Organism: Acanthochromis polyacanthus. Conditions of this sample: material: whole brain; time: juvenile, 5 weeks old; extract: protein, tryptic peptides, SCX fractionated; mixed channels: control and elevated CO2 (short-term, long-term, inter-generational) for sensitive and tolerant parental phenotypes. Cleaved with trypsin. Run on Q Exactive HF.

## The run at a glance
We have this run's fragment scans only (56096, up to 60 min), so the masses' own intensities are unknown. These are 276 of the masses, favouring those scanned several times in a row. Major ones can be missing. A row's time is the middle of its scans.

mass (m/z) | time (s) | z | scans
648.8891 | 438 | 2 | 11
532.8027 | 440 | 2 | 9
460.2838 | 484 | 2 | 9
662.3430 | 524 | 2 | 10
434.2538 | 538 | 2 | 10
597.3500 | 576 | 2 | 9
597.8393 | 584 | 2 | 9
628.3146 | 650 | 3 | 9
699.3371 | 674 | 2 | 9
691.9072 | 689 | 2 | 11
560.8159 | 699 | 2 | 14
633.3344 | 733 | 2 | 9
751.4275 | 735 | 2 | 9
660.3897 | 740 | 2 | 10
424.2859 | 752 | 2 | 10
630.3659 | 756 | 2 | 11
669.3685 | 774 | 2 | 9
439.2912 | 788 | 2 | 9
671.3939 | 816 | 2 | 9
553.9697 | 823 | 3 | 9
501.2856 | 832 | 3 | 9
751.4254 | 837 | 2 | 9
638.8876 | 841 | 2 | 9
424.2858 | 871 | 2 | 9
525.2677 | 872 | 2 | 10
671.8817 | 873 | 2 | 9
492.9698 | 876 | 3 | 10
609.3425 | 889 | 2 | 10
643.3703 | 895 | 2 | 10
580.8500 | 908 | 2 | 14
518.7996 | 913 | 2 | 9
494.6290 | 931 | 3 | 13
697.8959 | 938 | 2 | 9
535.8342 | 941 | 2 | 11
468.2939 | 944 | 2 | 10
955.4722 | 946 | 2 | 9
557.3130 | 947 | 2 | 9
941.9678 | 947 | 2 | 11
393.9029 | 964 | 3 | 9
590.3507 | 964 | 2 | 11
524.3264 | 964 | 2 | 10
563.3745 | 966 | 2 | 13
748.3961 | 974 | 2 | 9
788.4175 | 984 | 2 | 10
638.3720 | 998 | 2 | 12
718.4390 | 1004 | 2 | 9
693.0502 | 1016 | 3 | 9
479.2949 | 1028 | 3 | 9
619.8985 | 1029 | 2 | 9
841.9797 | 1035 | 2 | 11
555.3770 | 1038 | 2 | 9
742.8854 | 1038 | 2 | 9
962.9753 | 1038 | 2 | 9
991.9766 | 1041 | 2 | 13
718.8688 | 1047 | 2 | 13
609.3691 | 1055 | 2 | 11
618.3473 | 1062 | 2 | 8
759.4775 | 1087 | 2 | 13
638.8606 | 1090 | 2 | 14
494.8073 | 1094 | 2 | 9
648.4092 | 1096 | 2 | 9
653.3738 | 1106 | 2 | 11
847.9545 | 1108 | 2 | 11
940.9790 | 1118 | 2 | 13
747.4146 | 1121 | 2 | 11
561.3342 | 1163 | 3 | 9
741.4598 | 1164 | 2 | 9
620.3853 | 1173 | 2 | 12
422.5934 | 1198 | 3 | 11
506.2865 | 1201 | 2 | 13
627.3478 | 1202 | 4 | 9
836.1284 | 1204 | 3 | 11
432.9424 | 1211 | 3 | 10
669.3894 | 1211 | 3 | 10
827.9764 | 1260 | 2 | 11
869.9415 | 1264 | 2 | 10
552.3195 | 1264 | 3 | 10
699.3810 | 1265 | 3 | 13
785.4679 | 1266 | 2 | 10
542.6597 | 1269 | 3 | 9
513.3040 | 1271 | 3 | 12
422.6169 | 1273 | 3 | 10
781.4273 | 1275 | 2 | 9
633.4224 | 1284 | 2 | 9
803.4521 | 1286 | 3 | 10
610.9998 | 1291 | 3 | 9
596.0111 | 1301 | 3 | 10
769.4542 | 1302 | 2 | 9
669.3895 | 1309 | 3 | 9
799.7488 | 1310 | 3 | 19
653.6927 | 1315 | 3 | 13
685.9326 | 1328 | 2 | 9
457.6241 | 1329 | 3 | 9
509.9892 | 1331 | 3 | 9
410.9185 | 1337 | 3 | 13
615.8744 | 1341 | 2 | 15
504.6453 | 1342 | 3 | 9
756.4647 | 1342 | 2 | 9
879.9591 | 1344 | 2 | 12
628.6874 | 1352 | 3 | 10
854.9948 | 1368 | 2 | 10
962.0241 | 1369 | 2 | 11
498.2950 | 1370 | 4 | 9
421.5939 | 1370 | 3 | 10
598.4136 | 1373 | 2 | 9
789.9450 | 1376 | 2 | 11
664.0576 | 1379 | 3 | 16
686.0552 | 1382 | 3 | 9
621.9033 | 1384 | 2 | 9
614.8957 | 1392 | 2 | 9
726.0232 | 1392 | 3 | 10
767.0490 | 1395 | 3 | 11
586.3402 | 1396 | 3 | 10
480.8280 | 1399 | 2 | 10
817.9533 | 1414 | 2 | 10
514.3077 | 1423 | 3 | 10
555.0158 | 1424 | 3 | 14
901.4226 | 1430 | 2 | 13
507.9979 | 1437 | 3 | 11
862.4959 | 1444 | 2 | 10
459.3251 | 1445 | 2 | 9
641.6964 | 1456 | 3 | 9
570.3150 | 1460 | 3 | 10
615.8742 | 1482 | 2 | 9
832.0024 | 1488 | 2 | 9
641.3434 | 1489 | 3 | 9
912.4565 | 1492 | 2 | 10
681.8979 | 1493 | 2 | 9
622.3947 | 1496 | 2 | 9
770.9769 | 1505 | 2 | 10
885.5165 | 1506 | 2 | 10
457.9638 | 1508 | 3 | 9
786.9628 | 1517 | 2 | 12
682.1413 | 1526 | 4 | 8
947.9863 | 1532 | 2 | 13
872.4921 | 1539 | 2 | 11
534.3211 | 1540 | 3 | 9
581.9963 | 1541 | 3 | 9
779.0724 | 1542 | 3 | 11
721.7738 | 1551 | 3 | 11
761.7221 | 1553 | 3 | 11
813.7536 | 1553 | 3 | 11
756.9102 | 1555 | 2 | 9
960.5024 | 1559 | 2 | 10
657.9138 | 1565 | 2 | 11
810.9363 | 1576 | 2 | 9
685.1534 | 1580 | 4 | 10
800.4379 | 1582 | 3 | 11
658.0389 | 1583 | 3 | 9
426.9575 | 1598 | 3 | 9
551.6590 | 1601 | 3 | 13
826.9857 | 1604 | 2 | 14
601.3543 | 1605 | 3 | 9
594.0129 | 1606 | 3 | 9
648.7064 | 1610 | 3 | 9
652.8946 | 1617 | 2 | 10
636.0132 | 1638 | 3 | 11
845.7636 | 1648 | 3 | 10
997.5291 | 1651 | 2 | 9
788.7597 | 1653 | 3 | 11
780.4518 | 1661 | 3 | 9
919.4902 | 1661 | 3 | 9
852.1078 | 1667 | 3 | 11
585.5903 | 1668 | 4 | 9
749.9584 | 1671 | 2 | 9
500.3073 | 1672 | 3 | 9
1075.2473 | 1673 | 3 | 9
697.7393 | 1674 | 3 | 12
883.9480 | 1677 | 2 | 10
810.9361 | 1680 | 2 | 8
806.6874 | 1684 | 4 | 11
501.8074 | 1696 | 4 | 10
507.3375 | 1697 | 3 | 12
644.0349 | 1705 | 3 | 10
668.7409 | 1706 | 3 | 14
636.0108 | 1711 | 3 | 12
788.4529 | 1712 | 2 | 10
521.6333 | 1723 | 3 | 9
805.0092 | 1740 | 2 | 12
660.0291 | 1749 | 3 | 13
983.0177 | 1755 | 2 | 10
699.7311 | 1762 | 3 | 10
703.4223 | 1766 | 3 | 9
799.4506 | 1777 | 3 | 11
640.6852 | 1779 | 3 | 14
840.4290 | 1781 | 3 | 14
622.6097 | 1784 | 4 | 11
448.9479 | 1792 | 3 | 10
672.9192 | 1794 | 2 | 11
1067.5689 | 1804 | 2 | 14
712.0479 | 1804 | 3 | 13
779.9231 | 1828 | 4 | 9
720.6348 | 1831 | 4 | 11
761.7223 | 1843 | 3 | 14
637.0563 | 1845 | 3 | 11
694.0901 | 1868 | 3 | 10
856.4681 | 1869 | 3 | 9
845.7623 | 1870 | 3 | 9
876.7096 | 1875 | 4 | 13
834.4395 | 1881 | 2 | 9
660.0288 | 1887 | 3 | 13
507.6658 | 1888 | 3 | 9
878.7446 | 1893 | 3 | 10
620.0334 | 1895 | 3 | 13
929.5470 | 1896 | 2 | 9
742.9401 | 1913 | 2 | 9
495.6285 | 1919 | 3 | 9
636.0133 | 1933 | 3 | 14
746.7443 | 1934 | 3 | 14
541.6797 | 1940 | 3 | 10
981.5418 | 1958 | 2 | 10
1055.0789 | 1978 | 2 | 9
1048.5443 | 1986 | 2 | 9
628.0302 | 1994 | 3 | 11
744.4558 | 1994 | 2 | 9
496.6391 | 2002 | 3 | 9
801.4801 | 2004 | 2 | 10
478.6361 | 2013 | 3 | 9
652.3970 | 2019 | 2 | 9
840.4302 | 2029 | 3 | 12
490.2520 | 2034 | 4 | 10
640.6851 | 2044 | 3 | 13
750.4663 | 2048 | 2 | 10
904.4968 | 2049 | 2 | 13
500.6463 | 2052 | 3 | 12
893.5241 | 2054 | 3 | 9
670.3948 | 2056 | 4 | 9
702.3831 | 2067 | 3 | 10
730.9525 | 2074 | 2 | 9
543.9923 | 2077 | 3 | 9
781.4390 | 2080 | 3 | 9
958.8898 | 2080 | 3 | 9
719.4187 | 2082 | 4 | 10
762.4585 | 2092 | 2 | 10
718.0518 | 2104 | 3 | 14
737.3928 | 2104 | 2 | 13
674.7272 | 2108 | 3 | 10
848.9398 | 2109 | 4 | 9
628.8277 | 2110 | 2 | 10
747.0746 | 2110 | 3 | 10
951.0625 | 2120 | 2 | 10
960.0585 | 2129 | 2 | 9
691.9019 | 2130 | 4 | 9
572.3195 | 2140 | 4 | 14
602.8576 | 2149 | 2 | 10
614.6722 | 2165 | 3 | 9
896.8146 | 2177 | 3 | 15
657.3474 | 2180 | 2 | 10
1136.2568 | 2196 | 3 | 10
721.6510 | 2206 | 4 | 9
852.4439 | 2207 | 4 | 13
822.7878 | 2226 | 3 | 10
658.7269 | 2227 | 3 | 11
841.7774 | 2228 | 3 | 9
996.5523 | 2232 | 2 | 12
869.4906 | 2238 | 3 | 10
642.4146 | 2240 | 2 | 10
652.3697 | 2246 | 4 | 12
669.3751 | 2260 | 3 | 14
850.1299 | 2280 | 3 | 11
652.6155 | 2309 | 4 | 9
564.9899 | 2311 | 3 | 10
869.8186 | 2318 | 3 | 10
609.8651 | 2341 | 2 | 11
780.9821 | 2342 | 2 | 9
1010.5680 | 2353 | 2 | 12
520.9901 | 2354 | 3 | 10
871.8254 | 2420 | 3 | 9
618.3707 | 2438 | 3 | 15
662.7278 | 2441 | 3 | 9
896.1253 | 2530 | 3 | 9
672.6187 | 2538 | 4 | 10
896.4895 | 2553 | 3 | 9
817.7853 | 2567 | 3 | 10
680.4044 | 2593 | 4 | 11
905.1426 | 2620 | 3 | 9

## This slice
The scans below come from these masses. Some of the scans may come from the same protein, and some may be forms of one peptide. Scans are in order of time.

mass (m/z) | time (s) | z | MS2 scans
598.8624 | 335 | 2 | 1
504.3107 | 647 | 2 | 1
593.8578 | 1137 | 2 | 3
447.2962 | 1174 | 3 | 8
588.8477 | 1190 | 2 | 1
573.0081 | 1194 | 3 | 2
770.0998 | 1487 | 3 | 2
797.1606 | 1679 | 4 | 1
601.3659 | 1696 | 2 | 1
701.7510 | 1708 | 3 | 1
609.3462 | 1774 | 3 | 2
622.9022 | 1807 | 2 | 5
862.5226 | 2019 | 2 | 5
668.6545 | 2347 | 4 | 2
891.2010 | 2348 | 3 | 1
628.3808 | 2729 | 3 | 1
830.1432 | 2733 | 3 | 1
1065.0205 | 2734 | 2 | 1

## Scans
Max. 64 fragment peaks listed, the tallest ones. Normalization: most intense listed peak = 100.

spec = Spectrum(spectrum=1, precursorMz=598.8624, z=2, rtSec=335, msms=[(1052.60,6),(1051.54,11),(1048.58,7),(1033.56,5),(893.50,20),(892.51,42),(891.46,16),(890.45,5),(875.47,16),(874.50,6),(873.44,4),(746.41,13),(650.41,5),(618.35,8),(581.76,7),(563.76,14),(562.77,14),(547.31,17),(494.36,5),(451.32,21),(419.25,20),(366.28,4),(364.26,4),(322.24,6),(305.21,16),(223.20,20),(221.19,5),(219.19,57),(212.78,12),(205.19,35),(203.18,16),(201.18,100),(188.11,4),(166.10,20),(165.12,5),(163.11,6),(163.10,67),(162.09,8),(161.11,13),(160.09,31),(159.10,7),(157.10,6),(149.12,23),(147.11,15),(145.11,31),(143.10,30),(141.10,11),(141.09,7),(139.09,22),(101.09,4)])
Explained peaks: -
Call: unassigned

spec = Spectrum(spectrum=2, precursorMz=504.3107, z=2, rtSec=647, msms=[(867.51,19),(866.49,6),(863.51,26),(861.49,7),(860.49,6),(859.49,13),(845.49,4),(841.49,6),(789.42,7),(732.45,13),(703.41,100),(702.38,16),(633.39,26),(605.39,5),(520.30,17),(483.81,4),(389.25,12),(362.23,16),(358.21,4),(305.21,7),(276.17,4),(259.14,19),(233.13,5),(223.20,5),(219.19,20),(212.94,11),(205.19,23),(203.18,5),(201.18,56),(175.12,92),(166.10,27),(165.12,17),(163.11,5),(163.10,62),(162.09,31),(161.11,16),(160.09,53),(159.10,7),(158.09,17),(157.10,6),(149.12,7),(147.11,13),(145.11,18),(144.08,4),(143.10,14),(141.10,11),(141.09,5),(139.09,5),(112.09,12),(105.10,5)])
Explained peaks:
175.12 → y1 +R
276.17 → y2 +T
362.23 → b1 +(itraq8)-G
520.30 → b3 +TG
633.39 → b4 +I
732.45 → b5 +V
158.09 → y1-NH3
259.14 → y2-NH3
358.21 → y3-NH3
605.39 → a4
112.09 → immonium R-NH3
305.21 → tag ion
Call: (itraq8)-GTGIVTR
Certainty: 95%

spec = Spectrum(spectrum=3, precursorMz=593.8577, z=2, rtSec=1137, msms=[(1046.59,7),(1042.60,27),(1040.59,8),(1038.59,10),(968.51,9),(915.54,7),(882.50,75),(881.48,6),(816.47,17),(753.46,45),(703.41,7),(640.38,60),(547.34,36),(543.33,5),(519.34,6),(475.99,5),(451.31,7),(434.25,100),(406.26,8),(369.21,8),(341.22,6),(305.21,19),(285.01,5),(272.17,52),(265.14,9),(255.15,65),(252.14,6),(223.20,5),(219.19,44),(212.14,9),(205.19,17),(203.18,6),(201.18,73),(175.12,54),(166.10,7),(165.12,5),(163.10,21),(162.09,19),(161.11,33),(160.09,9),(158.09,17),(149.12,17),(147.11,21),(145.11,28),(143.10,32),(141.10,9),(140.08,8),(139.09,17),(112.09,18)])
Explained peaks:
175.12 → y1 +R
272.17 → y2 +P
543.33 → y5 +TAV
640.38 → y6 +P
753.46 → y7 +L
434.25 → b1 +(itraq8)-E
547.34 → b2 +L
816.47 → b5 +PTA
915.54 → b6 +V
158.09 → y1-NH3
255.15 → y2-NH3
406.26 → a1
519.34 → a2
369.21 → int. PTAV
112.09 → immonium R-NH3
305.21 → tag ion
Call: (itraq8)-ELPTAVPR
Certainty: 99%

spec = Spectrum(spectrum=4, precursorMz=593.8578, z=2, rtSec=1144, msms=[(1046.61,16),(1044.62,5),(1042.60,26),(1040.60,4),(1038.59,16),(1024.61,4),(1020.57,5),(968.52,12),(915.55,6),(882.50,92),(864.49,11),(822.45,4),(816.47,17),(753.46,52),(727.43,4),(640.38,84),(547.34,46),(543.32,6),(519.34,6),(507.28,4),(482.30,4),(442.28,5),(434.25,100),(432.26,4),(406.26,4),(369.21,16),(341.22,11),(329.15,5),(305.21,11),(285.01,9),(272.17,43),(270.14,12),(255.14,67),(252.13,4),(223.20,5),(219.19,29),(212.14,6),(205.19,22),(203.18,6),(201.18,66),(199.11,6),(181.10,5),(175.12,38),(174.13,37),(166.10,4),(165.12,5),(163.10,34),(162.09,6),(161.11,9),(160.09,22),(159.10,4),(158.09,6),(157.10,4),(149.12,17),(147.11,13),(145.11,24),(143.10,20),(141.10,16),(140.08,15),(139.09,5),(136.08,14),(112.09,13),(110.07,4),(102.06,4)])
The same precursor as scan 3 and at about the same time. Shared peaks include scan 3's b2, b5, b6, y1, y2, y5, y6 and y7.
Explained peaks:
175.12 → y1 +R
272.17 → y2 +P
442.28 → y4 +AV
543.32 → y5 +T
640.38 → y6 +P
753.46 → y7 +L
434.25 → b1 +(itraq8)-E
547.34 → b2 +L
816.47 → b5 +PTA
915.55 → b6 +V
158.09 → y1-NH3
255.14 → y2-NH3
727.43 → b4-H2O
406.26 → a1
519.34 → a2
181.10 → int. PT-H2O
199.11 → int. PT
252.13 → int. PTA-H2O
270.14 → int. PTA
369.21 → int. PTAV
102.06 → immonium E
112.09 → immonium R-NH3
305.21 → tag ion
Call: (itraq8)-ELPTAVPR
Certainty: 99%

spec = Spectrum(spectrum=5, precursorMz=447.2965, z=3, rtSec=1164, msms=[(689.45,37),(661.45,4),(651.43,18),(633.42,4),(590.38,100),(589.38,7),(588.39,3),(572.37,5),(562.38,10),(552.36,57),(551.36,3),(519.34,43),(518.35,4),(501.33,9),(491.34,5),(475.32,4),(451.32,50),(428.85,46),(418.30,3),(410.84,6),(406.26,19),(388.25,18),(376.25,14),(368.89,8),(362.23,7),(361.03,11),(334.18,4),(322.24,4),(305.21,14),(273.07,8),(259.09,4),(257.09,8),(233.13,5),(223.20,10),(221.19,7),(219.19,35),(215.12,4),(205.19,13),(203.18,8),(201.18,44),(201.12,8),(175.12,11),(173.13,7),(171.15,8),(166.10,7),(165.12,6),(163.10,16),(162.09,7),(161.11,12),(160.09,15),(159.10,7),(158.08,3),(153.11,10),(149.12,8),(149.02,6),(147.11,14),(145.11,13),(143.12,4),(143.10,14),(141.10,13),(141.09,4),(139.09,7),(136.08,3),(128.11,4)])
Explained peaks:
451.32 → y1 +K(itraq8)
552.36 → y2 +T
651.43 → y3 +V
406.26 → b1 +(itraq8)-T
519.34 → b2 +L
590.38 → b3 +A
689.45 → b4 +V
633.42 → y3-H2O
501.33 → b2-H2O
572.37 → b3-H2O
491.34 → a2
562.38 → a3
661.45 → a4
173.13 → int. VT-CO
201.12 → int. VT
305.21 → tag ion
Call: (itraq8)-TLAVVTK(itraq8)
Certainty: 99%

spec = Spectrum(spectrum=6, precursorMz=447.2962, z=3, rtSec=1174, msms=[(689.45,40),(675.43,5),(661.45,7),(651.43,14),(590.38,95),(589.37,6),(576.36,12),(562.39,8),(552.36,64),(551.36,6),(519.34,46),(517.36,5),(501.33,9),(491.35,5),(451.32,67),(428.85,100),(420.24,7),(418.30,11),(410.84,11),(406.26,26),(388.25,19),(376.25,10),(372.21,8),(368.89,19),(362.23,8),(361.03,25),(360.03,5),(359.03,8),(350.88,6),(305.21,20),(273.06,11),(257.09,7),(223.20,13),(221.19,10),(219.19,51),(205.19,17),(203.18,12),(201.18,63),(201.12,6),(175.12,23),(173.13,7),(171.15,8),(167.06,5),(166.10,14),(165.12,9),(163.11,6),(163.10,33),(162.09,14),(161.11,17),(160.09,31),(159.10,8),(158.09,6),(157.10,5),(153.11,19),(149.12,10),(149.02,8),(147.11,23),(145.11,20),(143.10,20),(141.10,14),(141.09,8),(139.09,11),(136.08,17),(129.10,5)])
Same precursor as scan 5 and at about the same time. The peaks in common include scan 5's b1, b2, b3, b4, y1, y2 and y3.
Explained peaks:
451.32 → y1 +K(itraq8)
552.36 → y2 +T
651.43 → y3 +V
406.26 → b1 +(itraq8)-T
519.34 → b2 +L
590.38 → b3 +A
689.45 → b4 +V
501.33 → b2-H2O
491.35 → a2
562.39 → a3
305.21 → tag ion
Call: (itraq8)-TLAVVTK(itraq8)
Certainty: 99%

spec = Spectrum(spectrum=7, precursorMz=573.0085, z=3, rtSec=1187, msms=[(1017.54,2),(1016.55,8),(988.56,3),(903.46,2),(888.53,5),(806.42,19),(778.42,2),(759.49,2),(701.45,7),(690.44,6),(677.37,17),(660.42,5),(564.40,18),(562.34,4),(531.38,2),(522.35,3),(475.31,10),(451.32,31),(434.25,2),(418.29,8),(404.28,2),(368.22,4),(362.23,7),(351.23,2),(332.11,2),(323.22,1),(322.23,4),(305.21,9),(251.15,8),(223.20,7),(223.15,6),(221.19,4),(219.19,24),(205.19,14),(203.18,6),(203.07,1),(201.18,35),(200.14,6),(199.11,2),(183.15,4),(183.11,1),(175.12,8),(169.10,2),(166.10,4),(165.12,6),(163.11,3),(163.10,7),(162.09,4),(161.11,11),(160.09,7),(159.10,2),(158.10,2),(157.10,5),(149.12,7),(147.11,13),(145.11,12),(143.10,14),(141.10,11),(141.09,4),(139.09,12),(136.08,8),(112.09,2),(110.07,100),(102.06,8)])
Explained peaks:
451.32 → y1 +K(itraq8)
564.40 → y2 +L
701.45 → y3 +H
351.23 → y3++
362.23 → b1 +(itraq8)-G
475.31 → b2 +I
562.34 → b3 +S
677.37 → b4 +D
806.42 → b5 +E
903.46 → b6 +P
1016.55 → b7 +I
778.42 → a5
988.56 → a7
203.07 → int. SD
223.15 → int. IH-CO
251.15 → int. IH
332.11 → int. SDE
102.06 → immonium E
110.07 → immonium H
305.21 → tag ion
Call: (itraq8)-GISDEPIHLK(itraq8)
Certainty: 99%

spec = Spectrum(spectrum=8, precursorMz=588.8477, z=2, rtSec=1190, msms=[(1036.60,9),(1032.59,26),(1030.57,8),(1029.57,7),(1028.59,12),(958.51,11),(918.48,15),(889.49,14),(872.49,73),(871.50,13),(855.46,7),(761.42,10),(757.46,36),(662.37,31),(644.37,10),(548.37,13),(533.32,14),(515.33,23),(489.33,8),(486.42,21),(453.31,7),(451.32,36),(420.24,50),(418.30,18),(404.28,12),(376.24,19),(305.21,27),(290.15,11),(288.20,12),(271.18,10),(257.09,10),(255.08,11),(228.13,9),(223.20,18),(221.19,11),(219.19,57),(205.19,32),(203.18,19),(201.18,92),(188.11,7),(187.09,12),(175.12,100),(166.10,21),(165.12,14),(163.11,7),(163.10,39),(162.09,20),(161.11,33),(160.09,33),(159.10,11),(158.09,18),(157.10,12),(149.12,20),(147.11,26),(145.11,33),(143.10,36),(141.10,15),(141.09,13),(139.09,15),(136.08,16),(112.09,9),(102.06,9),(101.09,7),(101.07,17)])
Explained peaks:
175.12 → y1 +R
288.20 → y2 +I
515.33 → y4 +VQ
644.37 → y5 +E
757.46 → y6 +I
420.24 → b1 +(itraq8)-D
533.32 → b2 +I
662.37 → b3 +E
889.49 → b5 +VQ
158.09 → y1-NH3
271.18 → y2-NH3
101.07 → immonium Q
102.06 → immonium E
112.09 → immonium R-NH3
305.21 → tag ion
Call: (itraq8)-DIEVQIR
Certainty: 99%

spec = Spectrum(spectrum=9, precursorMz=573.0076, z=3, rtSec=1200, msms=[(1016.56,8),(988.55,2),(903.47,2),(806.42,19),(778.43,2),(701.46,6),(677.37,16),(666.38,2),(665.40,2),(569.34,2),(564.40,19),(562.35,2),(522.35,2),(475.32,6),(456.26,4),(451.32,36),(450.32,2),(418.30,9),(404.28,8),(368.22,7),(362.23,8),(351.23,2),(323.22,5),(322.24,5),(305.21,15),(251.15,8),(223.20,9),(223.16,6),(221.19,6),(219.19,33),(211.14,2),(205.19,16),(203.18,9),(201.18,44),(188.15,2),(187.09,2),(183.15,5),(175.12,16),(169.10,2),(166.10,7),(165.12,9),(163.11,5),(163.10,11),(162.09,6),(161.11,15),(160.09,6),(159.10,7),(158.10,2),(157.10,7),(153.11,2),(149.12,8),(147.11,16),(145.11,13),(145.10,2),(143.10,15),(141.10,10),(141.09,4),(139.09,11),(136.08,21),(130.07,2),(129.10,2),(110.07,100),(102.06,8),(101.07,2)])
The same precursor as scan 7 and at about the same time. Shared peaks include that scan's b3, b4, b5, b6, y1, y2, y3 and y3++.
Explained peaks:
451.32 → y1 +K(itraq8)
564.40 → y2 +L
701.46 → y3 +H
351.23 → y3++
362.23 → b1 +(itraq8)-G
475.32 → b2 +I
562.35 → b3 +S
677.37 → b4 +D
806.42 → b5 +E
903.47 → b6 +P
102.06 → immonium E
110.07 → immonium H
305.21 → tag ion
Call: (itraq8)-GISDEPIHLK(itraq8)
Certainty: 99%

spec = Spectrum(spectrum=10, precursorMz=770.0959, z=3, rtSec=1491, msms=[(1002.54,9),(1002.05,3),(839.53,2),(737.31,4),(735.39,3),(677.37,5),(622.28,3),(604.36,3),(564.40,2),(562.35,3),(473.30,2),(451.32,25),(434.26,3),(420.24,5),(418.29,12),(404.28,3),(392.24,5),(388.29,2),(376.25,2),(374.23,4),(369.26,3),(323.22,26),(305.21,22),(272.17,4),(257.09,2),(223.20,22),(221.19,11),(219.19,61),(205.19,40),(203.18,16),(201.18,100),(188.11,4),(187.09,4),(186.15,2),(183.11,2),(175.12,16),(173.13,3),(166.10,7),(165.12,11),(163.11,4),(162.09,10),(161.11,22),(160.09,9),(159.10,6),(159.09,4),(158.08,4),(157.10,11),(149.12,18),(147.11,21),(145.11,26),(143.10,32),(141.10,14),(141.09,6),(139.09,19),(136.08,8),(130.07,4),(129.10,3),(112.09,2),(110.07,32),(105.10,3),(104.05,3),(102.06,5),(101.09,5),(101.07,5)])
Explained peaks:
451.32 → y1 +K(itraq8)
839.53 → y4 +FLQ
392.24 → b1 +(itraq8)-S
562.35 → b3 +VA
677.37 → b4 +D
735.39 → b11++
473.30 → b2-H2O
101.07 → immonium Q
102.06 → immonium E
110.07 → immonium H
112.09 → immonium R-NH3
305.21 → tag ion
Call: (itraq8)-SVADAIRDEHAFLQK(itraq8)
Certainty: 90%

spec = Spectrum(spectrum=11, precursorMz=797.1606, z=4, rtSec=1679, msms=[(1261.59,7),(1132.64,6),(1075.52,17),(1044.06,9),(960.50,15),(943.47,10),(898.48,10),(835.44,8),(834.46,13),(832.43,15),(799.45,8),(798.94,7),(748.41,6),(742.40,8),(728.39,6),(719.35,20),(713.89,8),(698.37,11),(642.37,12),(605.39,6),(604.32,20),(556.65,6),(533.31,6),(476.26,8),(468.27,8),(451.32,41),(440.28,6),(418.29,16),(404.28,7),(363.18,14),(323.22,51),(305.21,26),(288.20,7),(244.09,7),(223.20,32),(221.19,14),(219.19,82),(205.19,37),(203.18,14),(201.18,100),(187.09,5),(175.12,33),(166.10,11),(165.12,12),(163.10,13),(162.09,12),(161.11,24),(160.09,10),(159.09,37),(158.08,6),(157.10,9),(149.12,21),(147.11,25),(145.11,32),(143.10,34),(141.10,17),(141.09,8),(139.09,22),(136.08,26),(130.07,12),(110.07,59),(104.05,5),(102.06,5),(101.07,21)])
Explained peaks: -
Call: no peptide assigned

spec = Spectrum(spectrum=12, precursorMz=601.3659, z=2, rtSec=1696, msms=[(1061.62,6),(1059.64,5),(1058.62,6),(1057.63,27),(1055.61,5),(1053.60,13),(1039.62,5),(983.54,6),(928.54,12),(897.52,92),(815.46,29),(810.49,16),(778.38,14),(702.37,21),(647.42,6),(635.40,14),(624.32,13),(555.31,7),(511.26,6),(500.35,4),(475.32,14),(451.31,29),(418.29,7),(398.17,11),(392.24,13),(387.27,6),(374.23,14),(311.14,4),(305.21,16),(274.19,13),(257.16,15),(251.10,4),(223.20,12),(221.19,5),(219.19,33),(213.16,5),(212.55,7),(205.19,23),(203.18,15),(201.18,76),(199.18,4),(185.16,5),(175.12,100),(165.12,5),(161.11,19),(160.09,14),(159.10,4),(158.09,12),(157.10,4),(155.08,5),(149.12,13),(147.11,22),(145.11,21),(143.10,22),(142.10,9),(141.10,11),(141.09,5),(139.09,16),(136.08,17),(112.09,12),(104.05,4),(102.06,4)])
Explained peaks:
175.12 → y1 +R
274.19 → y2 +V
387.27 → y3 +I
500.35 → y4 +L
647.42 → y5 +F
810.49 → y6 +Y
392.24 → b1 +(itraq8)-S
555.31 → b2 +Y
702.37 → b3 +F
815.46 → b4 +L
928.54 → b5 +I
158.09 → y1-NH3
257.16 → y2-NH3
112.09 → immonium R-NH3
136.08 → immonium Y
305.21 → tag ion
Call: (itraq8)-SYFLIVR
Certainty: 98%

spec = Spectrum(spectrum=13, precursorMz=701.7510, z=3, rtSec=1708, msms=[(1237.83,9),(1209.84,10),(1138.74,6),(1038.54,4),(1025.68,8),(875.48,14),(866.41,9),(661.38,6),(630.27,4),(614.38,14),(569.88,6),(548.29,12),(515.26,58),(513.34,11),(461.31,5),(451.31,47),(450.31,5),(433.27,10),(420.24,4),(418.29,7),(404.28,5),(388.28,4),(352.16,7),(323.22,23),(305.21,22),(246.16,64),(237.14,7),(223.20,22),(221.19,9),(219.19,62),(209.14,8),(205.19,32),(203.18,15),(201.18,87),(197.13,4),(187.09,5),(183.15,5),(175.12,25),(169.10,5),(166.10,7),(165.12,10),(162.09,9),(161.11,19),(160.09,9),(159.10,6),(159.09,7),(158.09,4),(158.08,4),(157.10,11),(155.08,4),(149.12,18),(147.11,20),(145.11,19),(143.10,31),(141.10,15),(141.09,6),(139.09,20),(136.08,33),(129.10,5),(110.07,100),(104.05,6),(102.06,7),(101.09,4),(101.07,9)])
Explained peaks:
175.12 → y1 +R
246.16 → y2 +A
515.26 → y5 +PGD
866.41 → y8 +HVD
1025.68 → b6
513.34 → b6++
569.88 → b7++ +L
1237.83 → b8 +V
158.09 → y1-NH3
1209.84 → a8
352.16 → int. HVD
101.07 → immonium Q
110.07 → immonium H
Call: (itraq8)-RPLILQLVHVDPGDAR
Certainty: 99%

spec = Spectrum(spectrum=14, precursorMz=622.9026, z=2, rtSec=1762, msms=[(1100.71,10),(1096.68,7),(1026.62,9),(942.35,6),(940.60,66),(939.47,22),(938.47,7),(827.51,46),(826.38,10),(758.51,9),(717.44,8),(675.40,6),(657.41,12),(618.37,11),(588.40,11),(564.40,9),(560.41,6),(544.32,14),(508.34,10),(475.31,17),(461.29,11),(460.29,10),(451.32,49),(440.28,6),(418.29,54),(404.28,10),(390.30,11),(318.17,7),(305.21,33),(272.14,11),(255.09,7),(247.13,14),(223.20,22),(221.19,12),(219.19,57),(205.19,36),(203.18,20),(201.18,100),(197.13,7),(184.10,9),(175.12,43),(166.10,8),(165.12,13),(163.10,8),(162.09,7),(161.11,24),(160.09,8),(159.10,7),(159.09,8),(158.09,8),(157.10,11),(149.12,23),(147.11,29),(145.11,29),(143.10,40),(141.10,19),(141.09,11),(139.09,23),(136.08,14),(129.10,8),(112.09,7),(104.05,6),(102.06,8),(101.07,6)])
Explained peaks:
175.12 → y1 +R
544.32 → y5
657.41 → y6 +I
827.51 → y8 +GI
418.29 → b1 +(itraq8)-L
475.31 → b2 +G
588.40 → b3 +I
758.51 → b5 +IG
158.09 → y1-NH3
272.14 → y2-NH3
390.30 → a1
560.41 → a3
112.09 → immonium R-NH3
305.21 → tag ion
Call: (itraq8)-LGIIGVVNR
Certainty: 50%
Next best: (itraq8)-LGLIGVVNR [50%]
The sequence fits with Ile and with Leu.

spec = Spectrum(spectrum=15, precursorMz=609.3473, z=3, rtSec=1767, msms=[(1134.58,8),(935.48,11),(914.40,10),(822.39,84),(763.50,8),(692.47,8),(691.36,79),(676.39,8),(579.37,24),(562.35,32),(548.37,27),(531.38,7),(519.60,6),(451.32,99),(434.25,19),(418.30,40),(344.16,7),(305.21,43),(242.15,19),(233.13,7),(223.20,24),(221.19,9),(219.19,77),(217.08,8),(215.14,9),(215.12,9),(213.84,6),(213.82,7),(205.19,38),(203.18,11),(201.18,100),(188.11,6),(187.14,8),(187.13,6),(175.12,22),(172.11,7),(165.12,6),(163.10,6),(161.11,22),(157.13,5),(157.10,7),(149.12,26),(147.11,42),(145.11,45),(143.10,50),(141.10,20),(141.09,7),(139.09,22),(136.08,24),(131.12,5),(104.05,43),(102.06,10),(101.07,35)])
Explained peaks:
451.32 → y1 +K(itraq8)
579.37 → y2 +Q
692.47 → y3 +L
763.50 → y4 +A
434.25 → b1 +(itraq8)-E
691.36 → b4 +AAD
822.39 → b5 +M
935.48 → b6 +L
1134.58 → b8 +QA
562.35 → y2-NH3
101.07 → immonium Q
102.06 → immonium E
104.05 → immonium M
305.21 → tag ion
Call: (itraq8)-EAADMLQALQK(itraq8)
Certainty: 99%

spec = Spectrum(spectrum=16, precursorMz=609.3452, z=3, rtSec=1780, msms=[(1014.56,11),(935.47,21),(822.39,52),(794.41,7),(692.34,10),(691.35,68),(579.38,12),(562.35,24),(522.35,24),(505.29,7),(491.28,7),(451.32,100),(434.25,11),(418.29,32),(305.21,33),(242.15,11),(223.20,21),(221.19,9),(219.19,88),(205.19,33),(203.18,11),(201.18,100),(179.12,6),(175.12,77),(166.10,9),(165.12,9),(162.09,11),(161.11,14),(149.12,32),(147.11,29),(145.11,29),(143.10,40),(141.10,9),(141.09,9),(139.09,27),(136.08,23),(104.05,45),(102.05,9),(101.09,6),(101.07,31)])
The same precursor as scan 15 and at about the same time. Shared peaks include scan 15's b1, b4, b5, b6, y1 and y2.
Explained peaks:
451.32 → y1 +K(itraq8)
579.38 → y2 +Q
434.25 → b1 +(itraq8)-E
505.29 → b2 +A
691.35 → b4 +AD
822.39 → b5 +M
935.47 → b6 +L
562.35 → y2-NH3
101.07 → immonium Q
102.05 → immonium E
104.05 → immonium M
305.21 → tag ion
Call: (itraq8)-EAADMLQALQK(itraq8)
Certainty: 99%

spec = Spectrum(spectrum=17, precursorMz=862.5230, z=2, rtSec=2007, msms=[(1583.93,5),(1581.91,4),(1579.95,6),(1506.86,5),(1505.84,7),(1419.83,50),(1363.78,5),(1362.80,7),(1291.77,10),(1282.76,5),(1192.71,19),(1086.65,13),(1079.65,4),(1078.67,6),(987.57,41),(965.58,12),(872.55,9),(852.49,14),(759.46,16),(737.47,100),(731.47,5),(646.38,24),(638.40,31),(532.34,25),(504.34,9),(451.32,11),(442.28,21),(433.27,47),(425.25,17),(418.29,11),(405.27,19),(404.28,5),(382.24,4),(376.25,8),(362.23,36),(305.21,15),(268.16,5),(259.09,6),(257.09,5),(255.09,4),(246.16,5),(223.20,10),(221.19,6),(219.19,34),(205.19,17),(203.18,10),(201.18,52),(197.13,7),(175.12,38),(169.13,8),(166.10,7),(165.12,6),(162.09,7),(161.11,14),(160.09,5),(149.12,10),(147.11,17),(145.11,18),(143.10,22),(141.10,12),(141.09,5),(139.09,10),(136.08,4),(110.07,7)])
Explained peaks:
175.12 → y1 +R
246.16 → y2 +A
442.28 → y4 +PV
638.40 → y6 +PV
737.47 → y7 +V
852.49 → y8 +D
965.58 → y9 +L
1078.67 → y10 +L
1192.71 → y11 +N
1291.77 → y12 +V
1362.80 → y13 +A
362.23 → b1 +(itraq8)-G
433.27 → b2 +A
532.34 → b3 +V
646.38 → b4 +N
759.46 → b5 +L
872.55 → b6 +L
987.57 → b7 +D
1086.65 → b8 +V
1282.76 → b10 +PV
425.25 → y4-NH3
405.27 → a2
504.34 → a3
731.47 → a5
169.13 → int. VP-CO
197.13 → int. VP
268.16 → int. PVA
305.21 → tag ion
Call: (itraq8)-GAVNLLDVPVPVAR
Certainty: 99%

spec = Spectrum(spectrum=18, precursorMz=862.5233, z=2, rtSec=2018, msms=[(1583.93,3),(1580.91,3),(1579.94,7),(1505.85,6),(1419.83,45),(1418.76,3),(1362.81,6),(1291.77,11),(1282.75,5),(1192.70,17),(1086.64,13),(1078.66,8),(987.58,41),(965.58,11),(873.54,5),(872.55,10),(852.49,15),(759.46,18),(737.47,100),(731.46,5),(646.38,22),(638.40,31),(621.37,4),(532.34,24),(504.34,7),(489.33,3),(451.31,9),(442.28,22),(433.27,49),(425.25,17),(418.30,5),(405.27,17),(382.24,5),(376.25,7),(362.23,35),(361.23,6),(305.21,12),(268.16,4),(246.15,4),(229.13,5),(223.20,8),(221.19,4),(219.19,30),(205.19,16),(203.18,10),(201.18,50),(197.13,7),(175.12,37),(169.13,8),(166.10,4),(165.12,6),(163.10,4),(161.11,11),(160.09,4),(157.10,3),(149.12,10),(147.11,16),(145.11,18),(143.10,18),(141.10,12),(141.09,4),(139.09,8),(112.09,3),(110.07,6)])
Same precursor as scan 17 and at about the same time. The peaks in common include that scan's y6, y7, y8, y9, y10, y11, y12 and y13.
Explained peaks:
175.12 → y1 +R
246.15 → y2 +A
442.28 → y4 +PV
638.40 → y6 +PV
737.47 → y7 +V
852.49 → y8 +D
965.58 → y9 +L
1078.66 → y10 +L
1192.70 → y11 +N
1291.77 → y12 +V
1362.81 → y13 +A
362.23 → b1 +(itraq8)-G
433.27 → b2 +A
532.34 → b3 +V
646.38 → b4 +N
759.46 → b5 +L
872.55 → b6 +L
987.58 → b7 +D
1086.64 → b8 +V
229.13 → y2-NH3
425.25 → y4-NH3
621.37 → y6-NH3
405.27 → a2
504.34 → a3
169.13 → int. VP-CO
197.13 → int. VP
268.16 → int. PVA
112.09 → immonium R-NH3
305.21 → tag ion
Call: (itraq8)-GAVNLLDVPVPVAR
Certainty: 99%

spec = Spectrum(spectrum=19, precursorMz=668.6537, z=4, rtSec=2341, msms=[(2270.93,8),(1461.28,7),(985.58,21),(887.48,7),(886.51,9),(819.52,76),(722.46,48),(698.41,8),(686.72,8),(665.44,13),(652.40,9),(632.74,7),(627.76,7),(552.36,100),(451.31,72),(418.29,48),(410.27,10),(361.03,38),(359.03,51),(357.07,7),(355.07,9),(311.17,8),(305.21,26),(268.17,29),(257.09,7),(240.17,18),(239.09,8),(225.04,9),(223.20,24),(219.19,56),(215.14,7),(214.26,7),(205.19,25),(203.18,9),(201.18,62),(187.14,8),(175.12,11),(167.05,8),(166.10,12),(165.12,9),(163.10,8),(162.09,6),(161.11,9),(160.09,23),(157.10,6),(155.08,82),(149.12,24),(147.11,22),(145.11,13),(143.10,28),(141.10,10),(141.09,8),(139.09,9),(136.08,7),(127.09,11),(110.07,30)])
Explained peaks:
451.31 → y1 +K(itraq8)
552.36 → y2 +T
665.44 → y3 +I
722.46 → y4 +G
819.52 → y5 +P
410.27 → y5++
418.29 → b1 +(itraq8)-I
652.40 → b3 +FS
886.51 → b5 +PH
985.58 → b6 +V
698.41 → b10-NH3++
268.17 → int. LPG
110.07 → immonium H
305.21 → tag ion
Call: (itraq8)-IFSPHVVNLTLVDLPGITK(itraq8)
Certainty: 99%

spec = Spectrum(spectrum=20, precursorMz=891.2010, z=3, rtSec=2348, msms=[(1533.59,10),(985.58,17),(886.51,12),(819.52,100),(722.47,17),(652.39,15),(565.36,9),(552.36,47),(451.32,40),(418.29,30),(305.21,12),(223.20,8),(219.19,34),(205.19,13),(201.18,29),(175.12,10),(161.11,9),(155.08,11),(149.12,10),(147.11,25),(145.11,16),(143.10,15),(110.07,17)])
The same neutral mass as scan 19, in a different charge state and at about the same time. Shared peaks include scan 19's b1, b3, b5, b6, y1, y2, y4 and y5.
Explained peaks:
451.32 → y1 +K(itraq8)
552.36 → y2 +T
722.47 → y4 +GI
819.52 → y5 +P
418.29 → b1 +(itraq8)-I
565.36 → b2 +F
652.39 → b3 +S
886.51 → b5 +PH
985.58 → b6 +V
155.08 → int. PG
110.07 → immonium H
305.21 → tag ion
Call: (itraq8)-IFSPHVVNLTLVDLPGITK(itraq8)
Certainty: 99%

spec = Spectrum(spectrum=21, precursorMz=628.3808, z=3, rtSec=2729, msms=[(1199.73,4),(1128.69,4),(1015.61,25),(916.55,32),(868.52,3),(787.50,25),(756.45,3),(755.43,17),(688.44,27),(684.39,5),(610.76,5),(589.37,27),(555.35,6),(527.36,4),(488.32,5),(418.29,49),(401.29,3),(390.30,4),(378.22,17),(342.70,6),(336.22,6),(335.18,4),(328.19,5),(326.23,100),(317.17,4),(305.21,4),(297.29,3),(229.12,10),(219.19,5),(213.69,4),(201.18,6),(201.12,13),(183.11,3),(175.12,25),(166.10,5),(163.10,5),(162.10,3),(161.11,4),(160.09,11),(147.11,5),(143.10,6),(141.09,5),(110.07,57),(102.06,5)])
Explained peaks:
175.12 → y1 +R
401.29 → y3 +LL
488.32 → y4 +S
589.37 → y5 +T
688.44 → y6 +V
787.50 → y7 +V
916.55 → y8 +E
1015.61 → y9 +V
1128.69 → y10 +I
1199.73 → y11 +A
418.29 → b1 +(itraq8)-L
555.35 → b2 +H
684.39 → b3 +E
342.70 → b3++
755.43 → b4 +A
378.22 → b4++
868.52 → b5 +I
390.30 → a1
527.36 → a2
183.11 → int. VT-H2O
201.12 → int. VT
229.12 → int. VE
328.19 → int. VEV
102.06 → immonium E
110.07 → immonium H
305.21 → tag ion
Call: (itraq8)-LHEAIVEVVTSLLR
Certainty: 99%

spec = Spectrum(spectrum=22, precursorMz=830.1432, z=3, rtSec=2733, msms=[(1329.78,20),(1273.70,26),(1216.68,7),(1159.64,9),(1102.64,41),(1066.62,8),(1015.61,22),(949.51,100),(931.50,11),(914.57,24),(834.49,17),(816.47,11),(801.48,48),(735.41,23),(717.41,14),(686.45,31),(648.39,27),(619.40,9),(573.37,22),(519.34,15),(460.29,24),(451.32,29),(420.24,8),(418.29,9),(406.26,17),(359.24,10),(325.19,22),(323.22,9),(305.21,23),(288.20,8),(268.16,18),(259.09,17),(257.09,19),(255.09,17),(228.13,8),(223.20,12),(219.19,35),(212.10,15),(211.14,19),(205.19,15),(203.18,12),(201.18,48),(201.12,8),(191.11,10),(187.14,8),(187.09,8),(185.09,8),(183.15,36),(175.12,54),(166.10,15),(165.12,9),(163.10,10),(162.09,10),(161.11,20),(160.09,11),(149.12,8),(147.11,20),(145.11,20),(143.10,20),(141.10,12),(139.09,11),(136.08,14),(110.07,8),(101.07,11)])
Explained peaks:
175.12 → y1 +R
288.20 → y2 +I
359.24 → y3 +A
460.29 → y4 +T
573.37 → y5 +L
686.45 → y6 +I
801.48 → y7 +D
914.57 → y8 +I
1015.61 → y9 +T
1102.64 → y10 +S
1329.78 → y13 +GGL
406.26 → b1 +(itraq8)-T
519.34 → b2 +L
648.39 → b3 +E
735.41 → b4 +S
834.49 → b5 +V
949.51 → b6 +D
1159.64 → b8 +PL
1216.68 → b9 +G
1273.70 → b10 +G
717.41 → b4-H2O
816.47 → b5-H2O
931.50 → b6-H2O
183.15 → int. PL-CO
201.12 → int. LS
211.14 → int. PL
228.13 → int. LGG
268.16 → int. PLG
325.19 → int. PLGG
305.21 → tag ion
Call: (itraq8)-TLESVDPLGGLSTIDILTAIR
Certainty: 99%

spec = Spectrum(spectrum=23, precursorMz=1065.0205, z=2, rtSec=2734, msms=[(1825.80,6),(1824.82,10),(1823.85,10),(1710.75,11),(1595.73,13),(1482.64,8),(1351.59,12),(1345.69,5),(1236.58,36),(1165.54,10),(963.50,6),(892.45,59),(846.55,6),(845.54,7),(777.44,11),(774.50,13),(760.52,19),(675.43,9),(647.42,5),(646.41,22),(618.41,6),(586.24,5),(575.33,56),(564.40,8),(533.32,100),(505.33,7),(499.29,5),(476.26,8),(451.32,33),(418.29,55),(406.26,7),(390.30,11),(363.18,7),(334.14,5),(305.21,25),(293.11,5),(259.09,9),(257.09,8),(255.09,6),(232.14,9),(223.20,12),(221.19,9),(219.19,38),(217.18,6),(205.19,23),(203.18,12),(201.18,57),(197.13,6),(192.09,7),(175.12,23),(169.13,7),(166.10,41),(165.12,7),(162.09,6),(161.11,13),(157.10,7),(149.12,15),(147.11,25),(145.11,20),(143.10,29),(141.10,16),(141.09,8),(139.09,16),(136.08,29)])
Explained peaks:
175.12 → y1 +R
232.14 → y2 +G
363.18 → y3 +M
476.26 → y4 +L
575.33 → y5 +V
1165.54 → y11
1236.58 → y12 +A
1351.59 → y13 +D
1482.64 → y14 +M
1595.73 → y15 +L
1710.75 → y16 +D
418.29 → b1 +(itraq8)-L
533.32 → b2 +D
646.41 → b3 +L
777.44 → b4 +M
963.50 → b6 +DA
390.30 → a1
505.33 → a2
618.41 → a3
305.21 → tag ion
Call: (itraq8)-LDLMDAGTDAMDVLMGR isolated at M+1
Certainty: 99%

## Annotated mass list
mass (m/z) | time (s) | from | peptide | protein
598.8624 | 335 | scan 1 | no label | -
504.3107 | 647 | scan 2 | (itraq8)-GTGIVTR | DNM1L
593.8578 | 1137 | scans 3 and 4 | (itraq8)-ELPTAVPR | DNM1L
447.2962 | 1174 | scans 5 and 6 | (itraq8)-TLAVVTK(itraq8) | DNM1L
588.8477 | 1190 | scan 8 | (itraq8)-DIEVQIR | DNM1L
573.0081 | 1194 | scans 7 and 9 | (itraq8)-GISDEPIHLK(itraq8) | DNM1L
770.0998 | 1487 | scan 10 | (itraq8)-SVADAIRDEHAFLQK(itraq8) | DNM1L
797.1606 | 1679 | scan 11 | no label | -
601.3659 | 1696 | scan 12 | (itraq8)-SYFLIVR | DNM1L
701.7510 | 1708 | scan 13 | (itraq8)-RPLILQLVHVDPGDAR | DNM1L
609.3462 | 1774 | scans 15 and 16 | (itraq8)-EAADMLQALQK(itraq8) | DNM1L
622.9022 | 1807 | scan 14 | (itraq8)-LGIIGVVNR (I or L uncertain) | DNM1L
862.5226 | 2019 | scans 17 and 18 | (itraq8)-GAVNLLDVPVPVAR | DNM1L
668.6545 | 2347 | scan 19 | (itraq8)-IFSPHVVNLTLVDLPGITK(itraq8) | DNM1L
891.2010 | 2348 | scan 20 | (itraq8)-IFSPHVVNLTLVDLPGITK(itraq8) | DNM1L
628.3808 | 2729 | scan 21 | (itraq8)-LHEAIVEVVTSLLR | DNM1L
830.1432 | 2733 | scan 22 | (itraq8)-TLESVDPLGGLSTIDILTAIR | DNM1L
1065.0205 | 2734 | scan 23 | (itraq8)-LDLMDAGTDAMDVLMGR isolated at M+1 | DNM1L

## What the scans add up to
- Scans 2, 3, 4, 5, 6, 7, 8, 9, 10, 12, 13, 14, 15, 16, 17, 18, 19, 20, 21, 22 and 23: 15 peptides of Dynamin-1-like protein (DNM1L, A0A3Q1GT71). These scans cover residues 54-76, 122-150, 159-165, 208-231, 237-245, 255-269, 375-395, 458-471, 520-527, 571-584, 603-609 and 662-672 of its 686 residues.